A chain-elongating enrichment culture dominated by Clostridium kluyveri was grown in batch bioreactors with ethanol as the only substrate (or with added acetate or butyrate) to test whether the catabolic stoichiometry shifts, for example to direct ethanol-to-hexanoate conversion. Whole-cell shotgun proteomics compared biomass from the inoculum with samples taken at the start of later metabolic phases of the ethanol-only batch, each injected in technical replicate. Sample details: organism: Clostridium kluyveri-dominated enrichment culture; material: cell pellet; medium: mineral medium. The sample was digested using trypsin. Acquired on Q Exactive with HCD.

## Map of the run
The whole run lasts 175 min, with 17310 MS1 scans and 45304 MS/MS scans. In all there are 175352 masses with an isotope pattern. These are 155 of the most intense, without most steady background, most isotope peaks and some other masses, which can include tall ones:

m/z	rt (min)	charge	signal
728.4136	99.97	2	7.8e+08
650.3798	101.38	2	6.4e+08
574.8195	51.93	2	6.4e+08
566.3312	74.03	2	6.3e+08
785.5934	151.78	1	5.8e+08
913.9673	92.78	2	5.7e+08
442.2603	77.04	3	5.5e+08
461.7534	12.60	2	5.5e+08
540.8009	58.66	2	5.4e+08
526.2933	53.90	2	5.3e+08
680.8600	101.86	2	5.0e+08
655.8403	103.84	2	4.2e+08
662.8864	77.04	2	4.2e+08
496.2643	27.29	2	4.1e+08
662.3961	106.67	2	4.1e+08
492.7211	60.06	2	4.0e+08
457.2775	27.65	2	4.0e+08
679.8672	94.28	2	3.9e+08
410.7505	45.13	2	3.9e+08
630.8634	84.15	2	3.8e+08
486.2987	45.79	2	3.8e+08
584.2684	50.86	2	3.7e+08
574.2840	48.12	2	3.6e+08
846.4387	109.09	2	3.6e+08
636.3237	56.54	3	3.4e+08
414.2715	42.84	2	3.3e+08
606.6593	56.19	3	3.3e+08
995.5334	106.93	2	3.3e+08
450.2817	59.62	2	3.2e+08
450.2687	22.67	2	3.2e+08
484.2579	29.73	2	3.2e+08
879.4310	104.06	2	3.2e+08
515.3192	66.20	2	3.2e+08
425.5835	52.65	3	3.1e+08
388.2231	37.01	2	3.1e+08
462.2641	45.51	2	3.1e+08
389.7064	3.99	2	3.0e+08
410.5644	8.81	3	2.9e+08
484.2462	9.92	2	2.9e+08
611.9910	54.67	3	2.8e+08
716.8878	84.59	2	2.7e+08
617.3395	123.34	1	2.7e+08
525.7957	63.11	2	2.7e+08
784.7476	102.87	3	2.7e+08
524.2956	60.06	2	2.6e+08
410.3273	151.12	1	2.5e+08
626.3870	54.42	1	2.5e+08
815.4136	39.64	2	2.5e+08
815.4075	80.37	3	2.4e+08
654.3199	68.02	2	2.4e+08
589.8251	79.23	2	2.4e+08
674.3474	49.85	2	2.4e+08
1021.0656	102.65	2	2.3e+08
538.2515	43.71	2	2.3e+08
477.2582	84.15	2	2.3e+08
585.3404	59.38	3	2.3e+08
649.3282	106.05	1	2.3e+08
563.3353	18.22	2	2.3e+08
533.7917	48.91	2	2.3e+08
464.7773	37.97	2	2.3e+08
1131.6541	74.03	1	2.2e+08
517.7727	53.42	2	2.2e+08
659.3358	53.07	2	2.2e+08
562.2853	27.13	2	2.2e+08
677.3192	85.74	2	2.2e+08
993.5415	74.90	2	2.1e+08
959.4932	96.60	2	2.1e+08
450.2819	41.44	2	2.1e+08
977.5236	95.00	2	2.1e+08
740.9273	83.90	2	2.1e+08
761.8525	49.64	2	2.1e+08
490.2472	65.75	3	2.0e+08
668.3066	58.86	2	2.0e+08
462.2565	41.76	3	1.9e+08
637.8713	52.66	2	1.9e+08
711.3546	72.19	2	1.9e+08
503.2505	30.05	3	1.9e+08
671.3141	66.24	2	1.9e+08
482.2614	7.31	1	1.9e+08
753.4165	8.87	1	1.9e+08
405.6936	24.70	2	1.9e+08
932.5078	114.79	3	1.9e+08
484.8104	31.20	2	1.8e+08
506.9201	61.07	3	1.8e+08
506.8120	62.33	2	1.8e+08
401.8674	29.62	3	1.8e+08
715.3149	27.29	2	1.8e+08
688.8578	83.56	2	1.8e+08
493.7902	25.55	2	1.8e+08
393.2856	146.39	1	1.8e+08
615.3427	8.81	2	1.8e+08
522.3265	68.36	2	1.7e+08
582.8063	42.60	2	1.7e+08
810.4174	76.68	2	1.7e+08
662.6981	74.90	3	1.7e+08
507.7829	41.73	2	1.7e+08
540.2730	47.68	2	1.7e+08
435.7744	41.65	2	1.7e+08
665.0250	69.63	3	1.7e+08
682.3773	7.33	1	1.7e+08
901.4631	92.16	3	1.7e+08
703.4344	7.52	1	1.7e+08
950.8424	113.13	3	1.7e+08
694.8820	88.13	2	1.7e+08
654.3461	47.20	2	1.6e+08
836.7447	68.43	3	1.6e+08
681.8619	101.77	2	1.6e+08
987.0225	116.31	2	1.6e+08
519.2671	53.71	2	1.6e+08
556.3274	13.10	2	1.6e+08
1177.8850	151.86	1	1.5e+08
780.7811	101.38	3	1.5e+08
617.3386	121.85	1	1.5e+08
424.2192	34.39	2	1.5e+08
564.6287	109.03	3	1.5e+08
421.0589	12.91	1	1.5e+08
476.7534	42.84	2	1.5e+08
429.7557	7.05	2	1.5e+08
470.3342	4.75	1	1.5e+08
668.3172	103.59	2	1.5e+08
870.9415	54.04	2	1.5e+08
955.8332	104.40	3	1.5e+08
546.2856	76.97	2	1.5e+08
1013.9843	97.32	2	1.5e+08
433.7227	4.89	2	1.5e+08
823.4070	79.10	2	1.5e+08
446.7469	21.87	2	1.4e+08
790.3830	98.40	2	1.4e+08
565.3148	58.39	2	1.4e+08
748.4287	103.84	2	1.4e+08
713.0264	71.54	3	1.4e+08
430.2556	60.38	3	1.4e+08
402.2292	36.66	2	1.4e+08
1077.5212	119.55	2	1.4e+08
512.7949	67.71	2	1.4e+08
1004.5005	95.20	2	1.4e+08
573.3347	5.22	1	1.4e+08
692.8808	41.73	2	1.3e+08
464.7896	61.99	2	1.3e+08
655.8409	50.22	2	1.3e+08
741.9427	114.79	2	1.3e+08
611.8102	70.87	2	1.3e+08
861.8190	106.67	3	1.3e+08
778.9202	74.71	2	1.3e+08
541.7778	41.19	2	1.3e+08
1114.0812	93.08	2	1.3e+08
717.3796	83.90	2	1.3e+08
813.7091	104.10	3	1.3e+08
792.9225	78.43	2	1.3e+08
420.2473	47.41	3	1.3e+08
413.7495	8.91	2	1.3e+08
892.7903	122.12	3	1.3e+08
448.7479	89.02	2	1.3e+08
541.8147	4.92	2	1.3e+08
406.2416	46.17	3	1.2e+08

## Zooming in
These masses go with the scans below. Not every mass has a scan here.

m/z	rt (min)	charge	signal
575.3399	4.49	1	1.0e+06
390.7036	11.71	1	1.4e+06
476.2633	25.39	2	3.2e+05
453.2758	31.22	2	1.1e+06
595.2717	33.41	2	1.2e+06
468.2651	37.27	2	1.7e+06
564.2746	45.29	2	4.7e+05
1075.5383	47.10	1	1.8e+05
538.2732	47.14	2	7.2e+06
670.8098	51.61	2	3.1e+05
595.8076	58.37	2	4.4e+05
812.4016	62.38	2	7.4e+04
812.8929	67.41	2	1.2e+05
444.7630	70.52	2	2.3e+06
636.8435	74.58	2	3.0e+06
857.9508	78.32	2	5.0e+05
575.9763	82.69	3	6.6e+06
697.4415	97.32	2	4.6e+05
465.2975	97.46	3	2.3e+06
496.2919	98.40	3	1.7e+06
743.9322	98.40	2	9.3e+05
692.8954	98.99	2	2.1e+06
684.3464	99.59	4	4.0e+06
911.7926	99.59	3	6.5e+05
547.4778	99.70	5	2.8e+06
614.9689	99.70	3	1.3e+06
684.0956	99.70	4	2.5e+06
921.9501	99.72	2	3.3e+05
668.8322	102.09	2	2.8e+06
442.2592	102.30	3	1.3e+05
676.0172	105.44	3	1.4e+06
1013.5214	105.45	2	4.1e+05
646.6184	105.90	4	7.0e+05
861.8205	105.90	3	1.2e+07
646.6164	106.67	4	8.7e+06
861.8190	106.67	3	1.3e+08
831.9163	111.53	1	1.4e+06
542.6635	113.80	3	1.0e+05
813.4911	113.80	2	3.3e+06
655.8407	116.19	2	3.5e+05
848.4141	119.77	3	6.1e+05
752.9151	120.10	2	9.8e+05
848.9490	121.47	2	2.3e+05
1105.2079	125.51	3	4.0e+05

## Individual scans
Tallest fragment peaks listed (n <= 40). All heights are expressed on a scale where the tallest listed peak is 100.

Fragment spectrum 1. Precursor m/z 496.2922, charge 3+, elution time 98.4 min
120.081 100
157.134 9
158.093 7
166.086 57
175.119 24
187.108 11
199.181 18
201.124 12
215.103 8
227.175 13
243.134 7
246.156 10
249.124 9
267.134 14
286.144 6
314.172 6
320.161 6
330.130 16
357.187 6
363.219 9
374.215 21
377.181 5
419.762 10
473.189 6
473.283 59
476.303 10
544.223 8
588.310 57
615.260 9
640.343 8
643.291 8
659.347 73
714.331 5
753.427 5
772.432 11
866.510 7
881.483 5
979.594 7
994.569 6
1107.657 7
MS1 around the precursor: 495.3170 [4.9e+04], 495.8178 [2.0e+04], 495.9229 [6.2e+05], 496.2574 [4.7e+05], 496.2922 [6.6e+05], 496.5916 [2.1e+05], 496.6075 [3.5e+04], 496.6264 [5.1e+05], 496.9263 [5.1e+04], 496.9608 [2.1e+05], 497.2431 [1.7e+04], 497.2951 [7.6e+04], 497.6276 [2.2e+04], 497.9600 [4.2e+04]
Fragment annotation: 120.08 is immonium F; 166.09 is y1; 249.12 is y2-H2O; 267.13 is y2; 320.16 is y3-H2O; 377.18 is y4-H2O; 640.34 is b5; 753.43 is b6; 866.51 is b7; 979.59 is b8
Peptide: ERKPEILLIGATF [0.99]

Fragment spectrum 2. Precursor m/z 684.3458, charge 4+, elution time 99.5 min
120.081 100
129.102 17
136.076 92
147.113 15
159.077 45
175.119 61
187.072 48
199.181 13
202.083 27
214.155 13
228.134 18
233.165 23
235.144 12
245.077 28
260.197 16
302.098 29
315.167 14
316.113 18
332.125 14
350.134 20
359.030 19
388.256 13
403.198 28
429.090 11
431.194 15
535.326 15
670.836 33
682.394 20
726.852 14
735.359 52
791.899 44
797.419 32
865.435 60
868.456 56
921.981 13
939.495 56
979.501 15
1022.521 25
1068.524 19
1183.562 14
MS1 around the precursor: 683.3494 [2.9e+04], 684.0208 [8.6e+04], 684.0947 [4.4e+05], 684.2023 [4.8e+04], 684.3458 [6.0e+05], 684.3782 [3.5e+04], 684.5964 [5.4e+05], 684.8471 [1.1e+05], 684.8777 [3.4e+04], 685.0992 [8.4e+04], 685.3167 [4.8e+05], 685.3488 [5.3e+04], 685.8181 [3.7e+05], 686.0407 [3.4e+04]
Fragment annotation: 120.08 is immonium F; 136.08 is immonium Y; 159.08 is a2; 175.12 is y1; 187.07 is b2; 202.08 is internal-SN; 228.13 is internal-VQ; 315.17 is internal-ISN; 332.13 is b3-H2O; 350.13 is b3; 431.19 is b4-H2O; 670.84 is y11^2; 726.85 is y12-NH3^2; 735.36 is y12^2; 791.90 is y13^2; 865.44 is y14^2; 921.98 is y15^2; 1022.52 is y17^2
Peptide: EGYVQISNIFLETAENEREHAKR with an M+1 precursor [0.85]

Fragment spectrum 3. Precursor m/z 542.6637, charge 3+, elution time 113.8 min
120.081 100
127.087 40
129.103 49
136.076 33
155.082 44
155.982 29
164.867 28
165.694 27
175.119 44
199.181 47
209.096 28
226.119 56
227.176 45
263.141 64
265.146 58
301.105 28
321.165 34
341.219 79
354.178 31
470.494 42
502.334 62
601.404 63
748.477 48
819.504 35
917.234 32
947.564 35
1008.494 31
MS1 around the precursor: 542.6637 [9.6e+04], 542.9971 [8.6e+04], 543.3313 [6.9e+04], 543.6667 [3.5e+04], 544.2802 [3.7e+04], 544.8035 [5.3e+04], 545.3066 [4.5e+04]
Fragment annotation: 120.08 is immonium F; 175.12 is y1; 199.18 is a2; 226.12 is internal-PQ; 227.18 is b2; 341.22 is b3; 354.18 is internal-PQQ; 502.33 is y4; 601.40 is y5; 748.48 is y6; 819.50 is y7; 947.56 is y8
Peptide: ILNIPQQAFVTLIR [0.99]

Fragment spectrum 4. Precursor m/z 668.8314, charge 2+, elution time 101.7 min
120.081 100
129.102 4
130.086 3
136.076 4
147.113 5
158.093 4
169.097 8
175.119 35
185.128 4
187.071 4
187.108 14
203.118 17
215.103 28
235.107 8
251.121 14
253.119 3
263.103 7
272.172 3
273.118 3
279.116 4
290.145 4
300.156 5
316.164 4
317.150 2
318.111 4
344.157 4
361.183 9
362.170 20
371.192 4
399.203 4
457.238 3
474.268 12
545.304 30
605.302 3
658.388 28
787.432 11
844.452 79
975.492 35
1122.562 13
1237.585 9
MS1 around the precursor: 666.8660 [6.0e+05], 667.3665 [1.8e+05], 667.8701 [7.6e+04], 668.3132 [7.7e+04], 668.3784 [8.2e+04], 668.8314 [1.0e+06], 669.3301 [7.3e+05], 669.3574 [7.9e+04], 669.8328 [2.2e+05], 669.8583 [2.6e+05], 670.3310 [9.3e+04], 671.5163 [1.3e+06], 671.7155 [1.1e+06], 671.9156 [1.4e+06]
Fragment annotation: 120.08 is immonium F; 158.09 is y1-NH3; 175.12 is y1; 185.13 is internal-IA; 187.07 is internal-GE; 187.11 is a2; 215.10 is b2; 235.11 is internal-DF-CO; 251.12 is internal-FM-CO; 263.10 is internal-DF; 273.12 is y2-NH3; 279.12 is internal-FM; 290.15 is y2; 300.16 is internal-GEI; 318.11 is internal-MGE; 344.16 is b3-H2O; 361.18 is y3; 362.17 is b3; 371.19 is internal-GEIA; 457.24 is y4-NH3; 474.27 is y4; 545.30 is y5; 658.39 is y6; 787.43 is y7; 844.45 is y8; 975.49 is y9; 1122.56 is y10; 1237.59 is y11
Peptide: VDFMGEIALADR [0.99]

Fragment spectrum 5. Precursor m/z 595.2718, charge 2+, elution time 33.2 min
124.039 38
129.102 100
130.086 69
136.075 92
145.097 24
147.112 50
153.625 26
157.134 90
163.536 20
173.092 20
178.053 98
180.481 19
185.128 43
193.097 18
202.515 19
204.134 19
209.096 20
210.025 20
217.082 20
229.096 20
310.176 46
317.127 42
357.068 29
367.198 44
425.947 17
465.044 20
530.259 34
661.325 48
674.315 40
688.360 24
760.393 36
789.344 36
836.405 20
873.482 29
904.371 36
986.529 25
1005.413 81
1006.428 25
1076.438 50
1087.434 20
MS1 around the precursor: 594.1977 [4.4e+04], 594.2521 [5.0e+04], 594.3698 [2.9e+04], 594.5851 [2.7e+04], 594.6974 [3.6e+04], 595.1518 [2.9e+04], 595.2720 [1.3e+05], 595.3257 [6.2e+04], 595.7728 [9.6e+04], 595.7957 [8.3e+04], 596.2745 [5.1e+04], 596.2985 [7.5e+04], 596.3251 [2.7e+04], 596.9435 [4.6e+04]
Fragment annotation: 129.10 is y1-H2O; 130.09 is y1-NH3; 136.08 is immonium Y; 145.10 is internal-AT-CO; 147.11 is y1; 157.13 is a2; 173.09 is internal-AT; 185.13 is b2; 217.08 is internal-TD; 310.18 is y2; 367.20 is y3; 530.26 is y4; 674.32 is y6; 789.34 is y7; 904.37 is y8; 1005.41 is y9; 1076.44 is y10
Peptide: IATDDGSYGYK [0.99]

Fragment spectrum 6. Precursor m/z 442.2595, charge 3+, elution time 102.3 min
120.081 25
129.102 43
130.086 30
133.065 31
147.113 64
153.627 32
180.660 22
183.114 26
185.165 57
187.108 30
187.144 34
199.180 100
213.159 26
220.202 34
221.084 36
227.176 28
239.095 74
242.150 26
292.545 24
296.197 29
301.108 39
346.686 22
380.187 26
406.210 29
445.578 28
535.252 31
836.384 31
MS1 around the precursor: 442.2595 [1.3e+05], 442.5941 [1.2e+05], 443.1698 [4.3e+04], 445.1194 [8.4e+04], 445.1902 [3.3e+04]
Fragment annotation: -
Peptide: no confident match

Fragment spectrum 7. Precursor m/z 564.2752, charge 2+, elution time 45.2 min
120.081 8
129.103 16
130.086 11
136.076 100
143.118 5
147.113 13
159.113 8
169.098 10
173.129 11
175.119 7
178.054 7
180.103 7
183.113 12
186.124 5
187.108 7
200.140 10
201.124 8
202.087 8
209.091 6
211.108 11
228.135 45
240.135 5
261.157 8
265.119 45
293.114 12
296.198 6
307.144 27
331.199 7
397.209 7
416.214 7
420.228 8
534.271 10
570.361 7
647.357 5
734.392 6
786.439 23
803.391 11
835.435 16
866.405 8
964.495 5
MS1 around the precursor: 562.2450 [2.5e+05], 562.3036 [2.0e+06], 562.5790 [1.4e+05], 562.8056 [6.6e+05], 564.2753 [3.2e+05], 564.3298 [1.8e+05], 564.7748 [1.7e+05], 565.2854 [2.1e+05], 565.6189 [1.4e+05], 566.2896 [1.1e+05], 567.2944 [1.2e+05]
Fragment annotation: 129.10 is y1-H2O; 130.09 is y1-NH3; 136.08 is immonium Y; 147.11 is y1; 173.13 is internal-SL-CO; 183.11 is internal-SL-H2O; 200.14 is internal-LN-CO; 201.12 is internal-SL; 228.14 is internal-LN; 265.12 is a2; 293.11 is b2; 307.14 is y2; 416.21 is internal-TSLN; 420.23 is y3; 534.27 is y4; 647.36 is y5; 734.39 is y6; 803.39 is b7-H2O; 835.44 is y7
Peptide: YETSLNIC[Carbamidomethyl]K [0.99]

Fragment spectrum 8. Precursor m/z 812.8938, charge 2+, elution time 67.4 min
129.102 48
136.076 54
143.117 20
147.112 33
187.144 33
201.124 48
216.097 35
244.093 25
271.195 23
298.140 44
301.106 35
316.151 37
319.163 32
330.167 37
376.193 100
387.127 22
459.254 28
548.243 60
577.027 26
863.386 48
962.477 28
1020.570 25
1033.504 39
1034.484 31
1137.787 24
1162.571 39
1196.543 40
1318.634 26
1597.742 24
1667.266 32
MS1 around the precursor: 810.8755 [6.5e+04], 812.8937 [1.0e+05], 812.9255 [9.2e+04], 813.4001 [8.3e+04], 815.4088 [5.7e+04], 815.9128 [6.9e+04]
Fragment annotation: 136.08 is immonium Y; 201.12 is b2; 298.14 is b3-H2O; 316.15 is b3; 330.17 is internal-TDI; 376.19 is y3; 548.24 is y5; 863.39 is y8
Peptide: VTDIYAVTVDGN[Deamidated]SNR [0.95]

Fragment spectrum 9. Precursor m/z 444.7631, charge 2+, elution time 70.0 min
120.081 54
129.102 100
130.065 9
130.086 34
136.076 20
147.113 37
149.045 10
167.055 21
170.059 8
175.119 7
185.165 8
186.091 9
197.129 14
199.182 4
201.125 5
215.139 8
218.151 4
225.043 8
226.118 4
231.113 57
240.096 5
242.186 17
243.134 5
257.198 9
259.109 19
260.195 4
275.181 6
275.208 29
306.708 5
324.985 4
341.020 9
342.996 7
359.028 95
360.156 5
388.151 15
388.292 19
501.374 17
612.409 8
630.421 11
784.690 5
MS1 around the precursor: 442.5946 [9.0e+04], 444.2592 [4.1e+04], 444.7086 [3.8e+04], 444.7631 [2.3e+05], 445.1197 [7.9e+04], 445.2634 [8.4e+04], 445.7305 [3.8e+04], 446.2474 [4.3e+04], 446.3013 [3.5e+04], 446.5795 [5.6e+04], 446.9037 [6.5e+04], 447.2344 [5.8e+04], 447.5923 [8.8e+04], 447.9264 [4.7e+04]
Fragment annotation: 120.08 is immonium F; 129.10 is y1-H2O; 130.09 is y1-NH3; 147.11 is y1; 215.14 is internal-EL-CO; 231.11 is a2; 242.19 is internal-LK; 243.13 is internal-EL; 257.20 is y2-H2O; 259.11 is b2; 275.21 is y2; 306.71 is y5-H2O^2; 360.16 is a3; 388.15 is b3; 388.29 is y3; 501.37 is y4; 612.41 is y5-H2O; 630.42 is y5
Peptide: [Gln->pyro-Glu]-QFELLKK [0.99]

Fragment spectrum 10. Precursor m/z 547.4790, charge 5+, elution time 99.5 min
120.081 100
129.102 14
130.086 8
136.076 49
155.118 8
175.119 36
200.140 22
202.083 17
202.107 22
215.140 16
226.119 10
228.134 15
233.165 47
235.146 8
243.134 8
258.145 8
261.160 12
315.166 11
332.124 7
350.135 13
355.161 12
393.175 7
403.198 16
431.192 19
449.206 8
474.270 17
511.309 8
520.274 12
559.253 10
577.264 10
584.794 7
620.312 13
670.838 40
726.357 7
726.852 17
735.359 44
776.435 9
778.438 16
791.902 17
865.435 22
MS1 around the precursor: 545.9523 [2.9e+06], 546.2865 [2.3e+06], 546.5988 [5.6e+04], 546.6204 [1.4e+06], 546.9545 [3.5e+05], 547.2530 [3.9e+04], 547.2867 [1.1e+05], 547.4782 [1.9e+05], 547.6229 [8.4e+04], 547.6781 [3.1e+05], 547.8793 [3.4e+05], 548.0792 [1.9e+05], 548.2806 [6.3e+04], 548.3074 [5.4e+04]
Fragment annotation: 120.08 is immonium F; 136.08 is immonium Y; 175.12 is y1; 200.14 is internal-AK; 202.08 is internal-SN; 215.14 is internal-LE-CO; 228.13 is internal-VQ; 233.17 is internal-IF-CO; 243.13 is internal-LE; 261.16 is internal-IF; 315.17 is internal-ISN; 332.12 is b3-H2O; 350.14 is b3; 431.19 is b4-H2O; 449.21 is b4; 511.31 is y4; 520.27 is y8^2; 559.25 is b5-H2O; 577.26 is b5; 584.79 is y9^2; 620.31 is y10^2; 670.84 is y11^2; 726.36 is y12-H2O^2; 726.85 is y12-NH3^2; 735.36 is y12^2; 778.44 is y6-H2O; 791.90 is y13^2; 865.44 is y14^2
Peptide: EGYVQISNIFLETAENEREHAKR [0.99]

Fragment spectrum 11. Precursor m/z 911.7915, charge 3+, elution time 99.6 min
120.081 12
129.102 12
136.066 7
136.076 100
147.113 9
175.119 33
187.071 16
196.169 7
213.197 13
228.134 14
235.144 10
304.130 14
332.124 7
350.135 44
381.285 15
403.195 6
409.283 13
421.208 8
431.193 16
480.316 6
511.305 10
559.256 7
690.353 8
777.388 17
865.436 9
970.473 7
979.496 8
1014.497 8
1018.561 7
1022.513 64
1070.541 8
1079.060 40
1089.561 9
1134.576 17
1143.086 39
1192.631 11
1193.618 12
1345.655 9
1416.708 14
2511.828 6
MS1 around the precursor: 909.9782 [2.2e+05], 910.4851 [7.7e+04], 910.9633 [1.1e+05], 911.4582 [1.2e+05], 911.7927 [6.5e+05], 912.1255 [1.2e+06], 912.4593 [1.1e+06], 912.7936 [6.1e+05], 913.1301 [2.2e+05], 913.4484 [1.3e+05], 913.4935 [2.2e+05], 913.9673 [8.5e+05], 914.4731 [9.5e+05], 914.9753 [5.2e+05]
Same neutral mass as scan 10, at another charge and at about the same time. Recurring here: scan 10's b3, y1, y4 and y14^2.
Fragment annotation: 120.08 is immonium F; 136.08 is immonium Y; 175.12 is y1; 187.07 is b2; 228.13 is internal-VQ; 332.12 is b3-H2O; 350.14 is b3; 431.19 is b4-H2O; 511.31 is y4; 559.26 is b5-H2O; 690.35 is b6; 777.39 is b7; 865.44 is y14^2; 970.47 is y16-NH3^2; 1022.51 is y17^2; 1070.54 is y18-NH3^2; 1079.06 is y18^2; 1134.58 is y19-NH3^2; 1143.09 is y19^2; 1192.63 is y20^2
Peptide: EGYVQISNIFLETAENEREHAKR [0.90]

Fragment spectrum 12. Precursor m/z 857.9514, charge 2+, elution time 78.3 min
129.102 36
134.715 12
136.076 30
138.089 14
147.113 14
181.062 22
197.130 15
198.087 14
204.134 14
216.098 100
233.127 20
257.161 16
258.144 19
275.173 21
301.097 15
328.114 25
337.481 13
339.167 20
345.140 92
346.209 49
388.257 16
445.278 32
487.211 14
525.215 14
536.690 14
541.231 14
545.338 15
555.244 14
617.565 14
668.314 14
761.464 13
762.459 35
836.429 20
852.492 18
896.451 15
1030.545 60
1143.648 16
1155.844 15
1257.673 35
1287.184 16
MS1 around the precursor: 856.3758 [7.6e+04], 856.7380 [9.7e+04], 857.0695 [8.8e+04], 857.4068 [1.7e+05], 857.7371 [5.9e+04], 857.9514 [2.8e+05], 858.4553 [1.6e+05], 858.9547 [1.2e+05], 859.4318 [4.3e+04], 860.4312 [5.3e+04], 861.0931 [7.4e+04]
Fragment annotation: 129.10 is y1-H2O; 147.11 is y1; 198.09 is b2-H2O; 204.13 is y2; 216.10 is b2; 257.16 is y3-H2O; 258.14 is y3-NH3; 275.17 is y3; 328.11 is b3-NH3; 345.14 is b3; 346.21 is y4; 445.28 is y5; 555.24 is b5-NH3; 1030.55 is y11; 1143.65 is y12; 1257.67 is y13
Peptide: SQEINISDANVVVAAGK [0.99]

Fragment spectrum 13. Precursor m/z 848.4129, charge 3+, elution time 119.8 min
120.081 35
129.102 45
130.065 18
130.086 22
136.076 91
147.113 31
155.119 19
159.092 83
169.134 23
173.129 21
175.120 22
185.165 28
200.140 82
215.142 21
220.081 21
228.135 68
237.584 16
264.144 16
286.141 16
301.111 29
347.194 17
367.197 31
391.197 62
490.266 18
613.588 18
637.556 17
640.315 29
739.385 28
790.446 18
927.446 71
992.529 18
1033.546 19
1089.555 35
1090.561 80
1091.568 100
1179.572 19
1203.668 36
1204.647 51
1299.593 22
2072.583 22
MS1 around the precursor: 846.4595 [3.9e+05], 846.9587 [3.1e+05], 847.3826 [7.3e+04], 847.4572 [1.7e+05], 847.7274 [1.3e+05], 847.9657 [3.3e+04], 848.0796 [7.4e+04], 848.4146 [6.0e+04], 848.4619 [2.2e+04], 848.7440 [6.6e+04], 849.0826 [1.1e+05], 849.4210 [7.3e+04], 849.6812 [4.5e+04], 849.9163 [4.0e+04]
Fragment annotation: 129.10 is y1-H2O; 130.09 is y1-NH3; 136.08 is immonium Y; 147.11 is y1; 286.14 is internal-GIN[Deamidated]; 367.20 is y3; 640.32 is y5; 739.39 is y6; 927.45 is y8; 1299.59 is y12
Peptide: LMDESGIN[Deamidated]GILVGDSLGMVC[Carbamidomethyl]LGYK with an M+1 precursor [0.90]

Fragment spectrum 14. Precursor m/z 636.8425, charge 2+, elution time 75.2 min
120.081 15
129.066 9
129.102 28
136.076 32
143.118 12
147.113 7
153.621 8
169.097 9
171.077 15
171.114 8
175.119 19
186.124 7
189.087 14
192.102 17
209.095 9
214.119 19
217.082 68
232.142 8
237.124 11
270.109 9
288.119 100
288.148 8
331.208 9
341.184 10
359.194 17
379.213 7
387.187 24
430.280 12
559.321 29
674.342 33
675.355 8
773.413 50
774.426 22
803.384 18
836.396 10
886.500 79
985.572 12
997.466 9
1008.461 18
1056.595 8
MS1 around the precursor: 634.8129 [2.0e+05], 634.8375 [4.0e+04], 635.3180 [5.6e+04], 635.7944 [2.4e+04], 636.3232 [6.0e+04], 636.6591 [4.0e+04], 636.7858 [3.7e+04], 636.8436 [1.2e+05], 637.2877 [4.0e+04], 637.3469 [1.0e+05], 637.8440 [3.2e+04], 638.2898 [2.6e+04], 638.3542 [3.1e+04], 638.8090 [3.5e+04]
Fragment annotation: 143.12 is internal-AV-CO; 171.11 is internal-AV; 175.12 is y1; 189.09 is a2; 217.08 is b2; 232.14 is y2; 270.11 is b3-H2O; 288.12 is b3; 331.21 is y3; 359.19 is a4; 387.19 is b4; 430.28 is y4; 559.32 is y5; 674.34 is y6; 773.41 is y7; 886.50 is y8; 985.57 is y9; 1056.60 is y10
Peptide: TDAVIVDEVVGR [0.99]

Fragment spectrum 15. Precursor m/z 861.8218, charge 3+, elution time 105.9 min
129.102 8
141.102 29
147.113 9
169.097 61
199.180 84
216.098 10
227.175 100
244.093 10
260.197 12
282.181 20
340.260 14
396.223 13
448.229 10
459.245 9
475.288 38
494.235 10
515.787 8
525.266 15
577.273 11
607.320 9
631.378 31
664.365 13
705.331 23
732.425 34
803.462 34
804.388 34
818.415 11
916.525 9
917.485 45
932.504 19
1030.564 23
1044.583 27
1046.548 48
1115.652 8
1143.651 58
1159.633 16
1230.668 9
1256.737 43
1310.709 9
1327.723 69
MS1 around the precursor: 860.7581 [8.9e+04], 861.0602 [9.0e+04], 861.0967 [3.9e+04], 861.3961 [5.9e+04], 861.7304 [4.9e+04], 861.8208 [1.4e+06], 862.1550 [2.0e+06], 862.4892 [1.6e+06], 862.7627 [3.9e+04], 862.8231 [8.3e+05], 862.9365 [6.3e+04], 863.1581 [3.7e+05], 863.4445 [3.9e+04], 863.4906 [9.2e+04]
Fragment annotation: 129.10 is y1-H2O; 141.10 is internal-PA-CO; 147.11 is y1; 169.10 is internal-PA; 199.18 is a2; 216.10 is internal-SQ; 227.18 is b2; 244.09 is internal-NE; 260.20 is y2; 282.18 is internal-IPA; 340.26 is b3; 396.22 is internal-PAIN; 448.23 is internal-PNVH; 475.29 is y4; 494.24 is internal-VHEQ; 525.27 is internal-PAINE; 577.27 is internal-PNVHE; 607.32 is y12-NH3^2; 631.38 is y6; 664.37 is y13^2; 705.33 is internal-PNVHEQ; 732.43 is y7; 803.46 is y8; 916.53 is b8; 932.50 is y9; 1044.58 is b9; 1046.55 is y10; 1115.65 is a10; 1143.65 is b10; 1159.63 is y11; 1230.67 is y12; 1256.74 is b11; 1327.72 is y13
Peptide: LLLPNVHEQVIPAINEATGVSQLK [0.99]

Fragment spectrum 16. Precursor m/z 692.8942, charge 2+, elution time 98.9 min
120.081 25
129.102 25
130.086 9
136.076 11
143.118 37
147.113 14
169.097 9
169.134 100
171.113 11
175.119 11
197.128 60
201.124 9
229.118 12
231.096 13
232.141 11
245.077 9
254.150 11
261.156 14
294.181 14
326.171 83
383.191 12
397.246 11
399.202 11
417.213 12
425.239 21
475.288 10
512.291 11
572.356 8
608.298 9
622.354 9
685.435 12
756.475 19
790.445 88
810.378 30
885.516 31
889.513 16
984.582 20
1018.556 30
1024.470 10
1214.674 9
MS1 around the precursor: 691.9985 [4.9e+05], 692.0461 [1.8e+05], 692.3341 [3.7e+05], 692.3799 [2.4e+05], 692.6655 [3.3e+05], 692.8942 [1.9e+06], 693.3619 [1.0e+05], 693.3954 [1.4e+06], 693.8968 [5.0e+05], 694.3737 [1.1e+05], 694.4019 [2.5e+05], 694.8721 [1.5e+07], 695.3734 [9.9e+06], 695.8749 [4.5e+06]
Fragment annotation: 120.08 is immonium F; 129.10 is y1-H2O; 130.09 is y1-NH3; 143.12 is a2; 147.11 is y1; 171.11 is b2; 261.16 is y2; 326.17 is internal-PVE; 417.21 is internal-PAFT; 425.24 is internal-PVEV; 475.29 is y4; 622.35 is y5; 790.45 is y7; 889.51 is y8; 1018.56 is y9; 1214.67 is y11
Peptide: GIPVEVPAFTLNK [0.99]

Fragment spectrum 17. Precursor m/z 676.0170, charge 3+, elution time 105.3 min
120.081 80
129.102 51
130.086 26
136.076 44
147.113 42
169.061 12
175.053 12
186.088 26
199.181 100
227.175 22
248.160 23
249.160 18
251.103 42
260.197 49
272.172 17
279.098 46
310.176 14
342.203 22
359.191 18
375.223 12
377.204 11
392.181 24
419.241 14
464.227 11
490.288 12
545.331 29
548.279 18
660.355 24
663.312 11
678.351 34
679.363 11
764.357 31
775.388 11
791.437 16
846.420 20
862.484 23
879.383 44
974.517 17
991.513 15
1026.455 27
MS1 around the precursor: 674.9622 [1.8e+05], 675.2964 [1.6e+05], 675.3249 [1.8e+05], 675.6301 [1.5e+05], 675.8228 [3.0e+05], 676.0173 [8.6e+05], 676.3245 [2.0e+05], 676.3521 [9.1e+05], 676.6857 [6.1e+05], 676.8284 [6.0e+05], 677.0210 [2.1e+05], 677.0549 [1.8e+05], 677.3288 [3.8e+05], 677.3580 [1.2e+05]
Fragment annotation: 120.08 is immonium F; 129.10 is y1-H2O; 130.09 is y1-NH3; 136.08 is immonium Y; 147.11 is y1; 199.18 is a2; 227.18 is b2; 251.10 is internal-DY-CO; 260.20 is y2; 279.10 is internal-DY; 342.20 is b3; 375.22 is y3; 392.18 is internal-IDY; 545.33 is y5; 660.36 is y6; 775.39 is y7; 846.42 is y8; 974.52 is y9
Peptide: IIDYIADTFKADN[Deamidated]GIDLK [0.99]

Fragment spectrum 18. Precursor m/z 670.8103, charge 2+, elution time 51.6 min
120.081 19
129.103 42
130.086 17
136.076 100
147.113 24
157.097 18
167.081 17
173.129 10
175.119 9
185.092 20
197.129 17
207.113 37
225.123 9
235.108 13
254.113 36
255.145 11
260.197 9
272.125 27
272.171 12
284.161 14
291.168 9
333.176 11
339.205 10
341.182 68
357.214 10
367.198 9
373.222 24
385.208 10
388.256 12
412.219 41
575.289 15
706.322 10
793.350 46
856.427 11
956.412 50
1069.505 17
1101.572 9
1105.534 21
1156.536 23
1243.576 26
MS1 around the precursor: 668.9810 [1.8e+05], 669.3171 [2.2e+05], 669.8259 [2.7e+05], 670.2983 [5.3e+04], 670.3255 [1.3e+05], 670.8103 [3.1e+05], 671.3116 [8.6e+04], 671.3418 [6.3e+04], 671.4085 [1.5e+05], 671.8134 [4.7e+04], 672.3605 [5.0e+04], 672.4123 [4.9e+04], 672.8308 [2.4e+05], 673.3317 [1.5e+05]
Fragment annotation: 136.08 is immonium Y; 157.10 is a2; 167.08 is b2-H2O; 175.12 is y1; 185.09 is b2; 254.11 is b3-H2O; 255.15 is y2-NH3; 272.13 is b3; 272.17 is y2; 357.21 is a4; 367.20 is b4-H2O; 373.22 is y3; 385.21 is b4; 575.29 is y5; 706.32 is y6; 793.35 is y7; 956.41 is y8; 1069.51 is y9; 1156.54 is y10; 1243.58 is y11
Peptide: PSSLYSMSDTPR [0.99]

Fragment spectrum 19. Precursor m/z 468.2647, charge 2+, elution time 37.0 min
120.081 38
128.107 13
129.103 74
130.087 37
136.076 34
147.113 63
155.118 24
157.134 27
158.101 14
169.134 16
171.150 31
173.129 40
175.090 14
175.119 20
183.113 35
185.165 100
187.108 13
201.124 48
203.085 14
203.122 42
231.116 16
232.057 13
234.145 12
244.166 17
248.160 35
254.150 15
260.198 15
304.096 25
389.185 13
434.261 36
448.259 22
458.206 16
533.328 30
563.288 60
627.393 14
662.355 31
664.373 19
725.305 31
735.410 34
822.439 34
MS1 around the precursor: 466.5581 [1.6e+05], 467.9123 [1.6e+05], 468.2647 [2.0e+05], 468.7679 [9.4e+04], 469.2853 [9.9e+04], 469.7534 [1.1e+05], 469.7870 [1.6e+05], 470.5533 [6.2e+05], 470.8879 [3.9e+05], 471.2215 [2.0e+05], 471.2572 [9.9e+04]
Fragment annotation: 129.10 is y1-H2O; 130.09 is y1-NH3; 147.11 is y1; 173.13 is a2; 183.11 is b2-H2O; 201.12 is b2; 244.17 is a3; 248.16 is y2; 254.15 is b3-H2O; 389.19 is internal-SAMV; 434.26 is y4; 533.33 is y5; 664.37 is y6; 735.41 is y7; 822.44 is y8
Peptide: LSAMVSVTK [0.99]

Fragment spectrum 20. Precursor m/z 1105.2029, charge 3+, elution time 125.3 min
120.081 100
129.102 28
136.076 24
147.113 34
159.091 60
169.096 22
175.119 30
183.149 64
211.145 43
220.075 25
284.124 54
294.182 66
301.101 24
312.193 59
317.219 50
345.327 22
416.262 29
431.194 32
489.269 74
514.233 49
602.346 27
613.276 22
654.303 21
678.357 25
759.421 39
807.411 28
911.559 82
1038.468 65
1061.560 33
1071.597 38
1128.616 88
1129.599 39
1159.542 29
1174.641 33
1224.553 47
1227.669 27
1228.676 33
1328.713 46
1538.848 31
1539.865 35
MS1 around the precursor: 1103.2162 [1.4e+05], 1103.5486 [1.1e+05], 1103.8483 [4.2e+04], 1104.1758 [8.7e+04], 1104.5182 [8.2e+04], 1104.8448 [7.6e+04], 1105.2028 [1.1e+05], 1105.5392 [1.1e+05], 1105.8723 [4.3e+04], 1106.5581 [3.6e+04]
Fragment annotation: 120.08 is immonium F; 129.10 is y1-H2O; 147.11 is y1; 159.09 is immonium W; 183.15 is internal-PL-CO; 211.15 is internal-PL; 294.18 is internal-TPL-H2O; 312.19 is internal-TPL; 317.22 is y3; 489.27 is y5; 602.35 is y6; 678.36 is b6; 807.41 is b7; 911.56 is y9; 1038.47 is b9; 1071.60 is y10; 1128.62 is y11; 1224.55 is b10; 1227.67 is y12; 1228.68 is y12 isotope; 1328.71 is y13; 1538.85 is y15; 1539.87 is y15 isotope
Peptide: NALEHLEC[Carbamidomethyl]AWEN[Deamidated]GFTPLTVGC[Carbamidomethyl]PVIIGDGLK with an M+2 precursor [0.85]

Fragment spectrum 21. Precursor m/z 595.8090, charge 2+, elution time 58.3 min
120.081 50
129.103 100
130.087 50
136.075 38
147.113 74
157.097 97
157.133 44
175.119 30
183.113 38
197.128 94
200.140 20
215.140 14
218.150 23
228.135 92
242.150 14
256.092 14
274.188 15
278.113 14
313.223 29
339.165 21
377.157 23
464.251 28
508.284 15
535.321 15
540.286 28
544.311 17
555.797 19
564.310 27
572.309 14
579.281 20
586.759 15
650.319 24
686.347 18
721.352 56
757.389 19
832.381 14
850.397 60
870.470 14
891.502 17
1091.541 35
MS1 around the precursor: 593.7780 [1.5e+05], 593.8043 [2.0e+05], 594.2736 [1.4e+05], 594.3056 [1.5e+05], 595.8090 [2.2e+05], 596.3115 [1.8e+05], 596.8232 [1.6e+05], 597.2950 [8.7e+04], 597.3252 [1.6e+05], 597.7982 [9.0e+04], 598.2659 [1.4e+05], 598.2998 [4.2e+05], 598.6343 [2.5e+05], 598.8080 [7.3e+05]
Fragment annotation: 129.10 is a2; 130.09 is y1-NH3; 147.11 is y1; 157.10 is b2; 200.14 is a3; 228.14 is b3; 242.15 is internal-GAI; 464.25 is y4; 579.28 is y5; 650.32 is y6; 721.35 is y7; 832.38 is y8-H2O; 850.40 is y8; 1091.54 is y11
Peptide: VGAIEAADSMVK [0.99]

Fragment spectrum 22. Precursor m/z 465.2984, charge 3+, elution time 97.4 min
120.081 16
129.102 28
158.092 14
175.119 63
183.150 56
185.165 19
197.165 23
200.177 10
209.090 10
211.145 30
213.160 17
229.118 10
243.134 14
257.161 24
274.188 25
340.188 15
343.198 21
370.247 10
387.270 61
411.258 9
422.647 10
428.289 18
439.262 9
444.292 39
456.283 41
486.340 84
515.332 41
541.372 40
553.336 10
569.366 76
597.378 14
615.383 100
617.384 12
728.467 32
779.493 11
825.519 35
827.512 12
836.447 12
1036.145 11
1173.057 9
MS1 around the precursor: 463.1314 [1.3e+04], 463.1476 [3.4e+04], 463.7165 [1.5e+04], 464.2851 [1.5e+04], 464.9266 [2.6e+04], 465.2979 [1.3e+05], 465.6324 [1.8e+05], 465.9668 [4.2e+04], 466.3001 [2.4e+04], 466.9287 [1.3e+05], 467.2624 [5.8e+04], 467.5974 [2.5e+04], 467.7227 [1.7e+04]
Fragment annotation: 158.09 is y1-NH3; 175.12 is y1; 185.17 is internal-VI-CO; 200.18 is a2; 211.15 is b2-NH3; 213.16 is internal-VI; 229.12 is internal-DI; 243.13 is internal-LE; 257.16 is y2-NH3; 274.19 is y2; 340.19 is internal-PLE; 343.20 is b3; 370.25 is y3-NH3; 387.27 is y3; 428.29 is a4; 456.28 is b4; 486.34 is y4; 541.37 is a5; 569.37 is b5; 597.38 is y5-H2O; 615.38 is y5; 728.47 is y6; 825.52 is y7
Peptide: KVDIIPLEVIVR [0.99]

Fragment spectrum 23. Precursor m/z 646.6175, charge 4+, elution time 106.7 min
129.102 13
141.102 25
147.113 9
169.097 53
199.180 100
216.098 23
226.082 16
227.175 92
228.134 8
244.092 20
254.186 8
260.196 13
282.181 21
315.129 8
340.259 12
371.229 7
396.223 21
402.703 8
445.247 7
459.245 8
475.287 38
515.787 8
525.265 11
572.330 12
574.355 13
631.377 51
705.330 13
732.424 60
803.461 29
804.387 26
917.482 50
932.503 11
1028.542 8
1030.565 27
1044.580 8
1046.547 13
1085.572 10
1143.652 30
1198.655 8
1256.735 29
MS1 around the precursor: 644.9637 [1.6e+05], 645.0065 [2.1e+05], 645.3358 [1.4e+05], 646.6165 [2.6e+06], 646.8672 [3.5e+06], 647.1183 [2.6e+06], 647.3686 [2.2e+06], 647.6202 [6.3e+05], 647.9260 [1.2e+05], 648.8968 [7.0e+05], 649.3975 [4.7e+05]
The same neutral mass as scan 15, at another charge. Recurring here: that scan's y1, y2, y4, y6, y7, y8, y9 and y10.
Fragment annotation: 129.10 is y1-H2O; 141.10 is internal-PA-CO; 147.11 is y1; 169.10 is internal-PA; 199.18 is a2; 216.10 is internal-SQ; 226.08 is internal-NE-H2O; 227.18 is b2; 228.13 is internal-QV; 244.09 is internal-NE; 260.20 is y2; 282.18 is internal-IPA; 315.13 is internal-NEA; 340.26 is b3; 371.23 is y3-NH3; 396.22 is internal-PAIN; 475.29 is y4; 525.27 is internal-PAINE; 572.33 is b10^2; 574.36 is y5; 631.38 is y6; 705.33 is internal-PNVHEQ; 732.42 is y7; 803.46 is y8; 932.50 is y9; 1028.54 is y10-H2O; 1044.58 is b9; 1046.55 is y10; 1143.65 is b10; 1256.74 is b11
Peptide: LLLPNVHEQVIPAINEATGVSQLK [0.99]

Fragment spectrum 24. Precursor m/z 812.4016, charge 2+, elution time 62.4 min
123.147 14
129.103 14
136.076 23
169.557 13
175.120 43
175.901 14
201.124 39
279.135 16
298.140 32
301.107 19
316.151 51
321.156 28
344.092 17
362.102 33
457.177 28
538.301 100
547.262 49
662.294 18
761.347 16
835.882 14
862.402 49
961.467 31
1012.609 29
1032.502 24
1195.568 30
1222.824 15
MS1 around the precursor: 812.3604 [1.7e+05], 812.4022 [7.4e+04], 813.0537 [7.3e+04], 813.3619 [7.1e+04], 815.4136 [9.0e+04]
Compared with scan 8, this peptide measures about 0.98 Da lighter. Shared peaks include that scan's b2 and b3. Moved by the same mass: scan 8's y5 to 547.26, y8 to 862.40.
Fragment annotation: 136.08 is immonium Y; 175.12 is y1; 201.12 is b2; 298.14 is b3-H2O; 316.15 is b3; 547.26 is y5; 662.29 is y6; 761.35 is y7; 862.40 is y8; 961.47 is y9; 1032.50 is y10; 1195.57 is y11
Peptide: VTDIYAVTVDGNSNR [0.99]

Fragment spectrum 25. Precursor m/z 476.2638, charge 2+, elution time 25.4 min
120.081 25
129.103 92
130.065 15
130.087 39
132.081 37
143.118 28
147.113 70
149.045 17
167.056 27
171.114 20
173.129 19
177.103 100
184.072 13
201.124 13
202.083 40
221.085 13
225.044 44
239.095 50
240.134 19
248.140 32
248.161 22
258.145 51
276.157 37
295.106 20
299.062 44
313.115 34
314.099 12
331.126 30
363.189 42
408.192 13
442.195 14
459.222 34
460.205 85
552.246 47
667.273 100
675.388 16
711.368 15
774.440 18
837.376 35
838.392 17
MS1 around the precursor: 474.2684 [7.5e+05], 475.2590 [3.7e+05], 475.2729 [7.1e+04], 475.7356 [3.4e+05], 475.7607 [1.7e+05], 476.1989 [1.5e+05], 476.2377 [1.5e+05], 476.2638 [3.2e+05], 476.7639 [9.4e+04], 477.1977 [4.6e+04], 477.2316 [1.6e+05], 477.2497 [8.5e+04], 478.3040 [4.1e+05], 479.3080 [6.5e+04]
Compared with scan 19, this peptide measures about 16.00 Da heavier. The peaks in common include scan 19's b2, y1 and y2.
Fragment annotation: 129.10 is y1-H2O; 130.09 is y1-NH3; 147.11 is y1; 173.13 is a2; 201.12 is b2; 248.16 is y2; 774.44 is y8-CH4SO
Peptide: LSAM[Oxidation]VSVTK [0.90]

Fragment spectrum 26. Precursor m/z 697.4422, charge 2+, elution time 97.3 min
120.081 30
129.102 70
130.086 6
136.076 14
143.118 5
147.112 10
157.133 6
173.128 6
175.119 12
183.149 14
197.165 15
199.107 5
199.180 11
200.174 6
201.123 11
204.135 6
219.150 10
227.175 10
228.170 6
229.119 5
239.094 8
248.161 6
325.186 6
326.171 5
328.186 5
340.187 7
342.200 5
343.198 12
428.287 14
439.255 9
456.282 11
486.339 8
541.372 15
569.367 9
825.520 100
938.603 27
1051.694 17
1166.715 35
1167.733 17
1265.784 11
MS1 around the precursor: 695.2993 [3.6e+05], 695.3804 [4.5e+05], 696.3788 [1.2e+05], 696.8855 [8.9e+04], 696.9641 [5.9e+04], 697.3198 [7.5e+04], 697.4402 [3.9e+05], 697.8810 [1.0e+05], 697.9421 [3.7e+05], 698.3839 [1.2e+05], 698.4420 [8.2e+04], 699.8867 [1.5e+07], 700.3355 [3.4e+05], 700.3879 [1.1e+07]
Same neutral mass as scan 22, at another charge and at about the same time. Recurring here: scan 22's b3, b4, b5, y1, y4 and y7.
Fragment annotation: 175.12 is y1; 199.18 is internal-II-CO; 200.17 is a2; 201.12 is internal-DI-CO; 227.18 is internal-II; 228.17 is b2; 229.12 is internal-DI; 325.19 is b3-H2O; 326.17 is b3-NH3; 328.19 is internal-VDI; 340.19 is internal-PLE; 342.20 is internal-DII; 343.20 is b3; 428.29 is a4; 439.26 is b4-NH3; 456.28 is b4; 486.34 is y4; 541.37 is a5; 569.37 is b5; 825.52 is y7; 938.60 is y8; 1051.69 is y9; 1166.72 is y10; 1265.78 is y11
Peptide: KVDIIPLEVIVR [0.99]

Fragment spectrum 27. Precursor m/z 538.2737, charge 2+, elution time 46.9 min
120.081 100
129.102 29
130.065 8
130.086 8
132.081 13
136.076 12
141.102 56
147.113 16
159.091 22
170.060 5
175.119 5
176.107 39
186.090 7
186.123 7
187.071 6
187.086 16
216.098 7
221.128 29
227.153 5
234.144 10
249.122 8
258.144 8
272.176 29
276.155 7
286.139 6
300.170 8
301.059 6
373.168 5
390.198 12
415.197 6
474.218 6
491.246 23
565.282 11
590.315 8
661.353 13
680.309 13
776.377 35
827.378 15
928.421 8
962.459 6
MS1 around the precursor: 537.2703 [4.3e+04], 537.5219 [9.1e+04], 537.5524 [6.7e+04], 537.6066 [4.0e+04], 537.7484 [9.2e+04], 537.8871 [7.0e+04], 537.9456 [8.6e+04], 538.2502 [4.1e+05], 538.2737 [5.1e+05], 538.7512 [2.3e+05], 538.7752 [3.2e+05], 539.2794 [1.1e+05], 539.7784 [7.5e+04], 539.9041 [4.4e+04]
Fragment annotation: 129.10 is y1-H2O; 130.09 is y1-NH3; 147.11 is y1; 159.09 is immonium W; 258.14 is y2-H2O; 272.18 is a2; 276.16 is y2; 286.14 is internal-DAV; 300.17 is b2; 373.17 is y3-NH3; 390.20 is y3; 415.20 is b3; 474.22 is y4-NH3; 491.25 is y4; 590.32 is y5; 661.35 is y6; 776.38 is y7; 962.46 is y8
Peptide: LWDAVTNEK [0.99]

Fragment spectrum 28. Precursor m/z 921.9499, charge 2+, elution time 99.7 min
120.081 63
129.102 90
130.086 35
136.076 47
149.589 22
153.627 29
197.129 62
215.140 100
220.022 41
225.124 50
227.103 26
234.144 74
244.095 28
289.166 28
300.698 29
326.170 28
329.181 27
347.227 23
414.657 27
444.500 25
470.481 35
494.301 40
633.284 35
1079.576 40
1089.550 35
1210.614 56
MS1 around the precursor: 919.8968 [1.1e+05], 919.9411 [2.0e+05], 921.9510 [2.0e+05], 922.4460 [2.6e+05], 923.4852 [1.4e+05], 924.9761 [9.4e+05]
Fragment annotation: 120.08 is immonium F; 129.10 is y1-H2O; 130.09 is y1-NH3; 215.14 is a2; 225.12 is b2-H2O; 234.14 is y2; 244.10 is internal-EN; 347.23 is y3; 494.30 is y4; 633.28 is b5; 1079.58 is y10; 1210.61 is y11
Peptide: ELENFMDGGDKLFISK [0.90]

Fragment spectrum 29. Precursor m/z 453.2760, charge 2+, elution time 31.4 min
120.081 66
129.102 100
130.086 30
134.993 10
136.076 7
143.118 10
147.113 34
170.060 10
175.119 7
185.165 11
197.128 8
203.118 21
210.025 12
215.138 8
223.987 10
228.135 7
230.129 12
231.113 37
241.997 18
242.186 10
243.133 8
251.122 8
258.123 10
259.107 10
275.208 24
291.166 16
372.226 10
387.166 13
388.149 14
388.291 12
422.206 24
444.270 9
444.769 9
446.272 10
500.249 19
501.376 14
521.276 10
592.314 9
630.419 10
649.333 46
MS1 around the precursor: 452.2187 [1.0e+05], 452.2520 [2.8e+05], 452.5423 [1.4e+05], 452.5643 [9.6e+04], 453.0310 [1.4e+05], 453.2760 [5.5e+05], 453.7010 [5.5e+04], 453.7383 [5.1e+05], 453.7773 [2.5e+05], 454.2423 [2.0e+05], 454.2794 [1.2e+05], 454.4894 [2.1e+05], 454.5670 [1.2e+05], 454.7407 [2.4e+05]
Relative to scan 9, this peptide measures about 17.03 Da heavier. Shared peaks include scan 9's y1, y2, y3, y4 and y5.
Fragment annotation: 120.08 is immonium F; 129.10 is y1-H2O; 130.09 is y1-NH3; 147.11 is y1; 258.12 is b2-H2O; 259.11 is b2-NH3; 275.21 is y2; 387.17 is b3-H2O; 388.15 is b3-NH3; 388.29 is y3; 444.27 is precursor-H2O^2; 444.77 is precursor-H2O^2 isotope; 500.25 is b4-H2O; 501.38 is y4; 630.42 is y5
Peptide: QFELLKK [0.99]

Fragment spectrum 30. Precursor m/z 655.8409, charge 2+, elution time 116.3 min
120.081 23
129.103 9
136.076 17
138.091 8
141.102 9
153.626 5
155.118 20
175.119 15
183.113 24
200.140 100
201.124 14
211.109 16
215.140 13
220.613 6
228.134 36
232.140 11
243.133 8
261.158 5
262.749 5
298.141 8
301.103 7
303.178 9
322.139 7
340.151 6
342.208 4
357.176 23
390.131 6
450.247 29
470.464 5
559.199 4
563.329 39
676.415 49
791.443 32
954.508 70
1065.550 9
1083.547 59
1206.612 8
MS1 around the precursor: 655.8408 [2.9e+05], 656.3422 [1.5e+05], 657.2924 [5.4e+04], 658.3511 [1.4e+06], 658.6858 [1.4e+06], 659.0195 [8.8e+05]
Fragment annotation: 120.08 is immonium F; 136.08 is immonium Y; 175.12 is y1; 200.14 is a2; 211.11 is b2-NH3; 215.14 is internal-LE-CO; 228.13 is b2; 232.14 is y2; 243.13 is internal-LE; 261.16 is internal-IF; 303.18 is y3; 340.15 is b3-NH3; 357.18 is b3; 450.25 is y4; 563.33 is y5; 676.42 is y6; 791.44 is y7; 954.51 is y8; 1065.55 is y9-H2O; 1083.55 is y9
Peptide: NLEYDLIFAGR [0.99]

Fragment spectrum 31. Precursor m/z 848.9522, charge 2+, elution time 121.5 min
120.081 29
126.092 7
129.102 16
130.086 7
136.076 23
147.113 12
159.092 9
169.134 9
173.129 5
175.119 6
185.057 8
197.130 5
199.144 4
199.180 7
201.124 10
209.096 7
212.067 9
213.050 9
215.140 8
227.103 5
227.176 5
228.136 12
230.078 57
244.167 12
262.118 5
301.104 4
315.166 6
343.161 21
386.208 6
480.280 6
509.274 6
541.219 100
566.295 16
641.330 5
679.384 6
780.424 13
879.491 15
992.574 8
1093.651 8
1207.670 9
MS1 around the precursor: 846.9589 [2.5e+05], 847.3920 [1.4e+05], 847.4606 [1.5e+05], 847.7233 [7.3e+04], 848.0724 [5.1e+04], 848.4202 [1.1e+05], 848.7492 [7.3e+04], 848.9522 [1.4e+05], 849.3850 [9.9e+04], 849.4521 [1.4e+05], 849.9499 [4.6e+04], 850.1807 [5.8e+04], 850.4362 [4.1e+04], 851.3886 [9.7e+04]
Fragment annotation: 120.08 is immonium F; 129.10 is y1-H2O; 130.09 is y1-NH3; 147.11 is y1; 173.13 is internal-VT-CO; 197.13 is internal-TI-H2O; 201.12 is internal-VT; 212.07 is b2-H2O; 213.05 is b2-NH3; 215.14 is internal-TI; 228.14 is internal-NI; 230.08 is b2; 262.12 is internal-FN; 315.17 is a3; 343.16 is b3; 386.21 is internal-TIGN; 509.27 is y4; 566.30 is y5; 679.38 is y6; 780.42 is y7; 879.49 is y8; 992.57 is y9; 1207.67 is y11
Peptide: DNIFNTIVTIGNFTK [0.99]

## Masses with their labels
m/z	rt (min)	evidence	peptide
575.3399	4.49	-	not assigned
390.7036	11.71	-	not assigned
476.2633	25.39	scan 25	LSAM[Oxidation]VSVTK
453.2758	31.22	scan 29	QFELLKK
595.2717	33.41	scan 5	IATDDGSYGYK
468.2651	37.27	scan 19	LSAMVSVTK
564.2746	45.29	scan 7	YETSLNIC[Carbamidomethyl]K
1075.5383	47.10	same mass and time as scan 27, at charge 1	LWDAVTNEK
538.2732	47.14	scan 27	LWDAVTNEK
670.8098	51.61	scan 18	PSSLYSMSDTPR
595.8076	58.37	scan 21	VGAIEAADSMVK
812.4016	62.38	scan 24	VTDIYAVTVDGNSNR
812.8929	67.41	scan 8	VTDIYAVTVDGN[Deamidated]SNR
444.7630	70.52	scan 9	[Gln->pyro-Glu]-QFELLKK
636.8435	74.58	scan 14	TDAVIVDEVVGR
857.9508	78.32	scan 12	SQEINISDANVVVAAGK
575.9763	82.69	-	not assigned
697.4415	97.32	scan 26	KVDIIPLEVIVR
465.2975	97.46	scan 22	KVDIIPLEVIVR
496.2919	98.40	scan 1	ERKPEILLIGATF
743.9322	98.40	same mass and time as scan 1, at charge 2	ERKPEILLIGATF
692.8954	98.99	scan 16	GIPVEVPAFTLNK
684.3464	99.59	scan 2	EGYVQISNIFLETAENEREHAKR with an M+1 precursor
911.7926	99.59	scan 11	EGYVQISNIFLETAENEREHAKR
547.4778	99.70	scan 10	EGYVQISNIFLETAENEREHAKR
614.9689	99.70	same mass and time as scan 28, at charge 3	ELENFMDGGDKLFISK
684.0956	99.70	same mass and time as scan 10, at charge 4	EGYVQISNIFLETAENEREHAKR
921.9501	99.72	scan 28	ELENFMDGGDKLFISK
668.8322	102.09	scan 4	VDFMGEIALADR
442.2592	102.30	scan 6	not assigned
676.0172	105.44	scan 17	IIDYIADTFKADN[Deamidated]GIDLK
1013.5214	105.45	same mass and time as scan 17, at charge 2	IIDYIADTFKADN[Deamidated]GIDLK
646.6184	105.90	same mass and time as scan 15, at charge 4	LLLPNVHEQVIPAINEATGVSQLK
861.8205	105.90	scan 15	LLLPNVHEQVIPAINEATGVSQLK
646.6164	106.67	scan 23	LLLPNVHEQVIPAINEATGVSQLK
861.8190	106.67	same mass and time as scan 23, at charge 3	LLLPNVHEQVIPAINEATGVSQLK
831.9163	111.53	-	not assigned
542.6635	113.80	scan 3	ILNIPQQAFVTLIR
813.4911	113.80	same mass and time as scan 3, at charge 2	ILNIPQQAFVTLIR
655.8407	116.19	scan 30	NLEYDLIFAGR
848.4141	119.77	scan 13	LMDESGIN[Deamidated]GILVGDSLGMVC[Carbamidomethyl]LGYK with an M+1 precursor
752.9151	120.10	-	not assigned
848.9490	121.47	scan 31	DNIFNTIVTIGNFTK
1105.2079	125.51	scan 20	NALEHLEC[Carbamidomethyl]AWEN[Deamidated]GFTPLTVGC[Carbamidomethyl]PVIIGDGLK with an M+2 precursor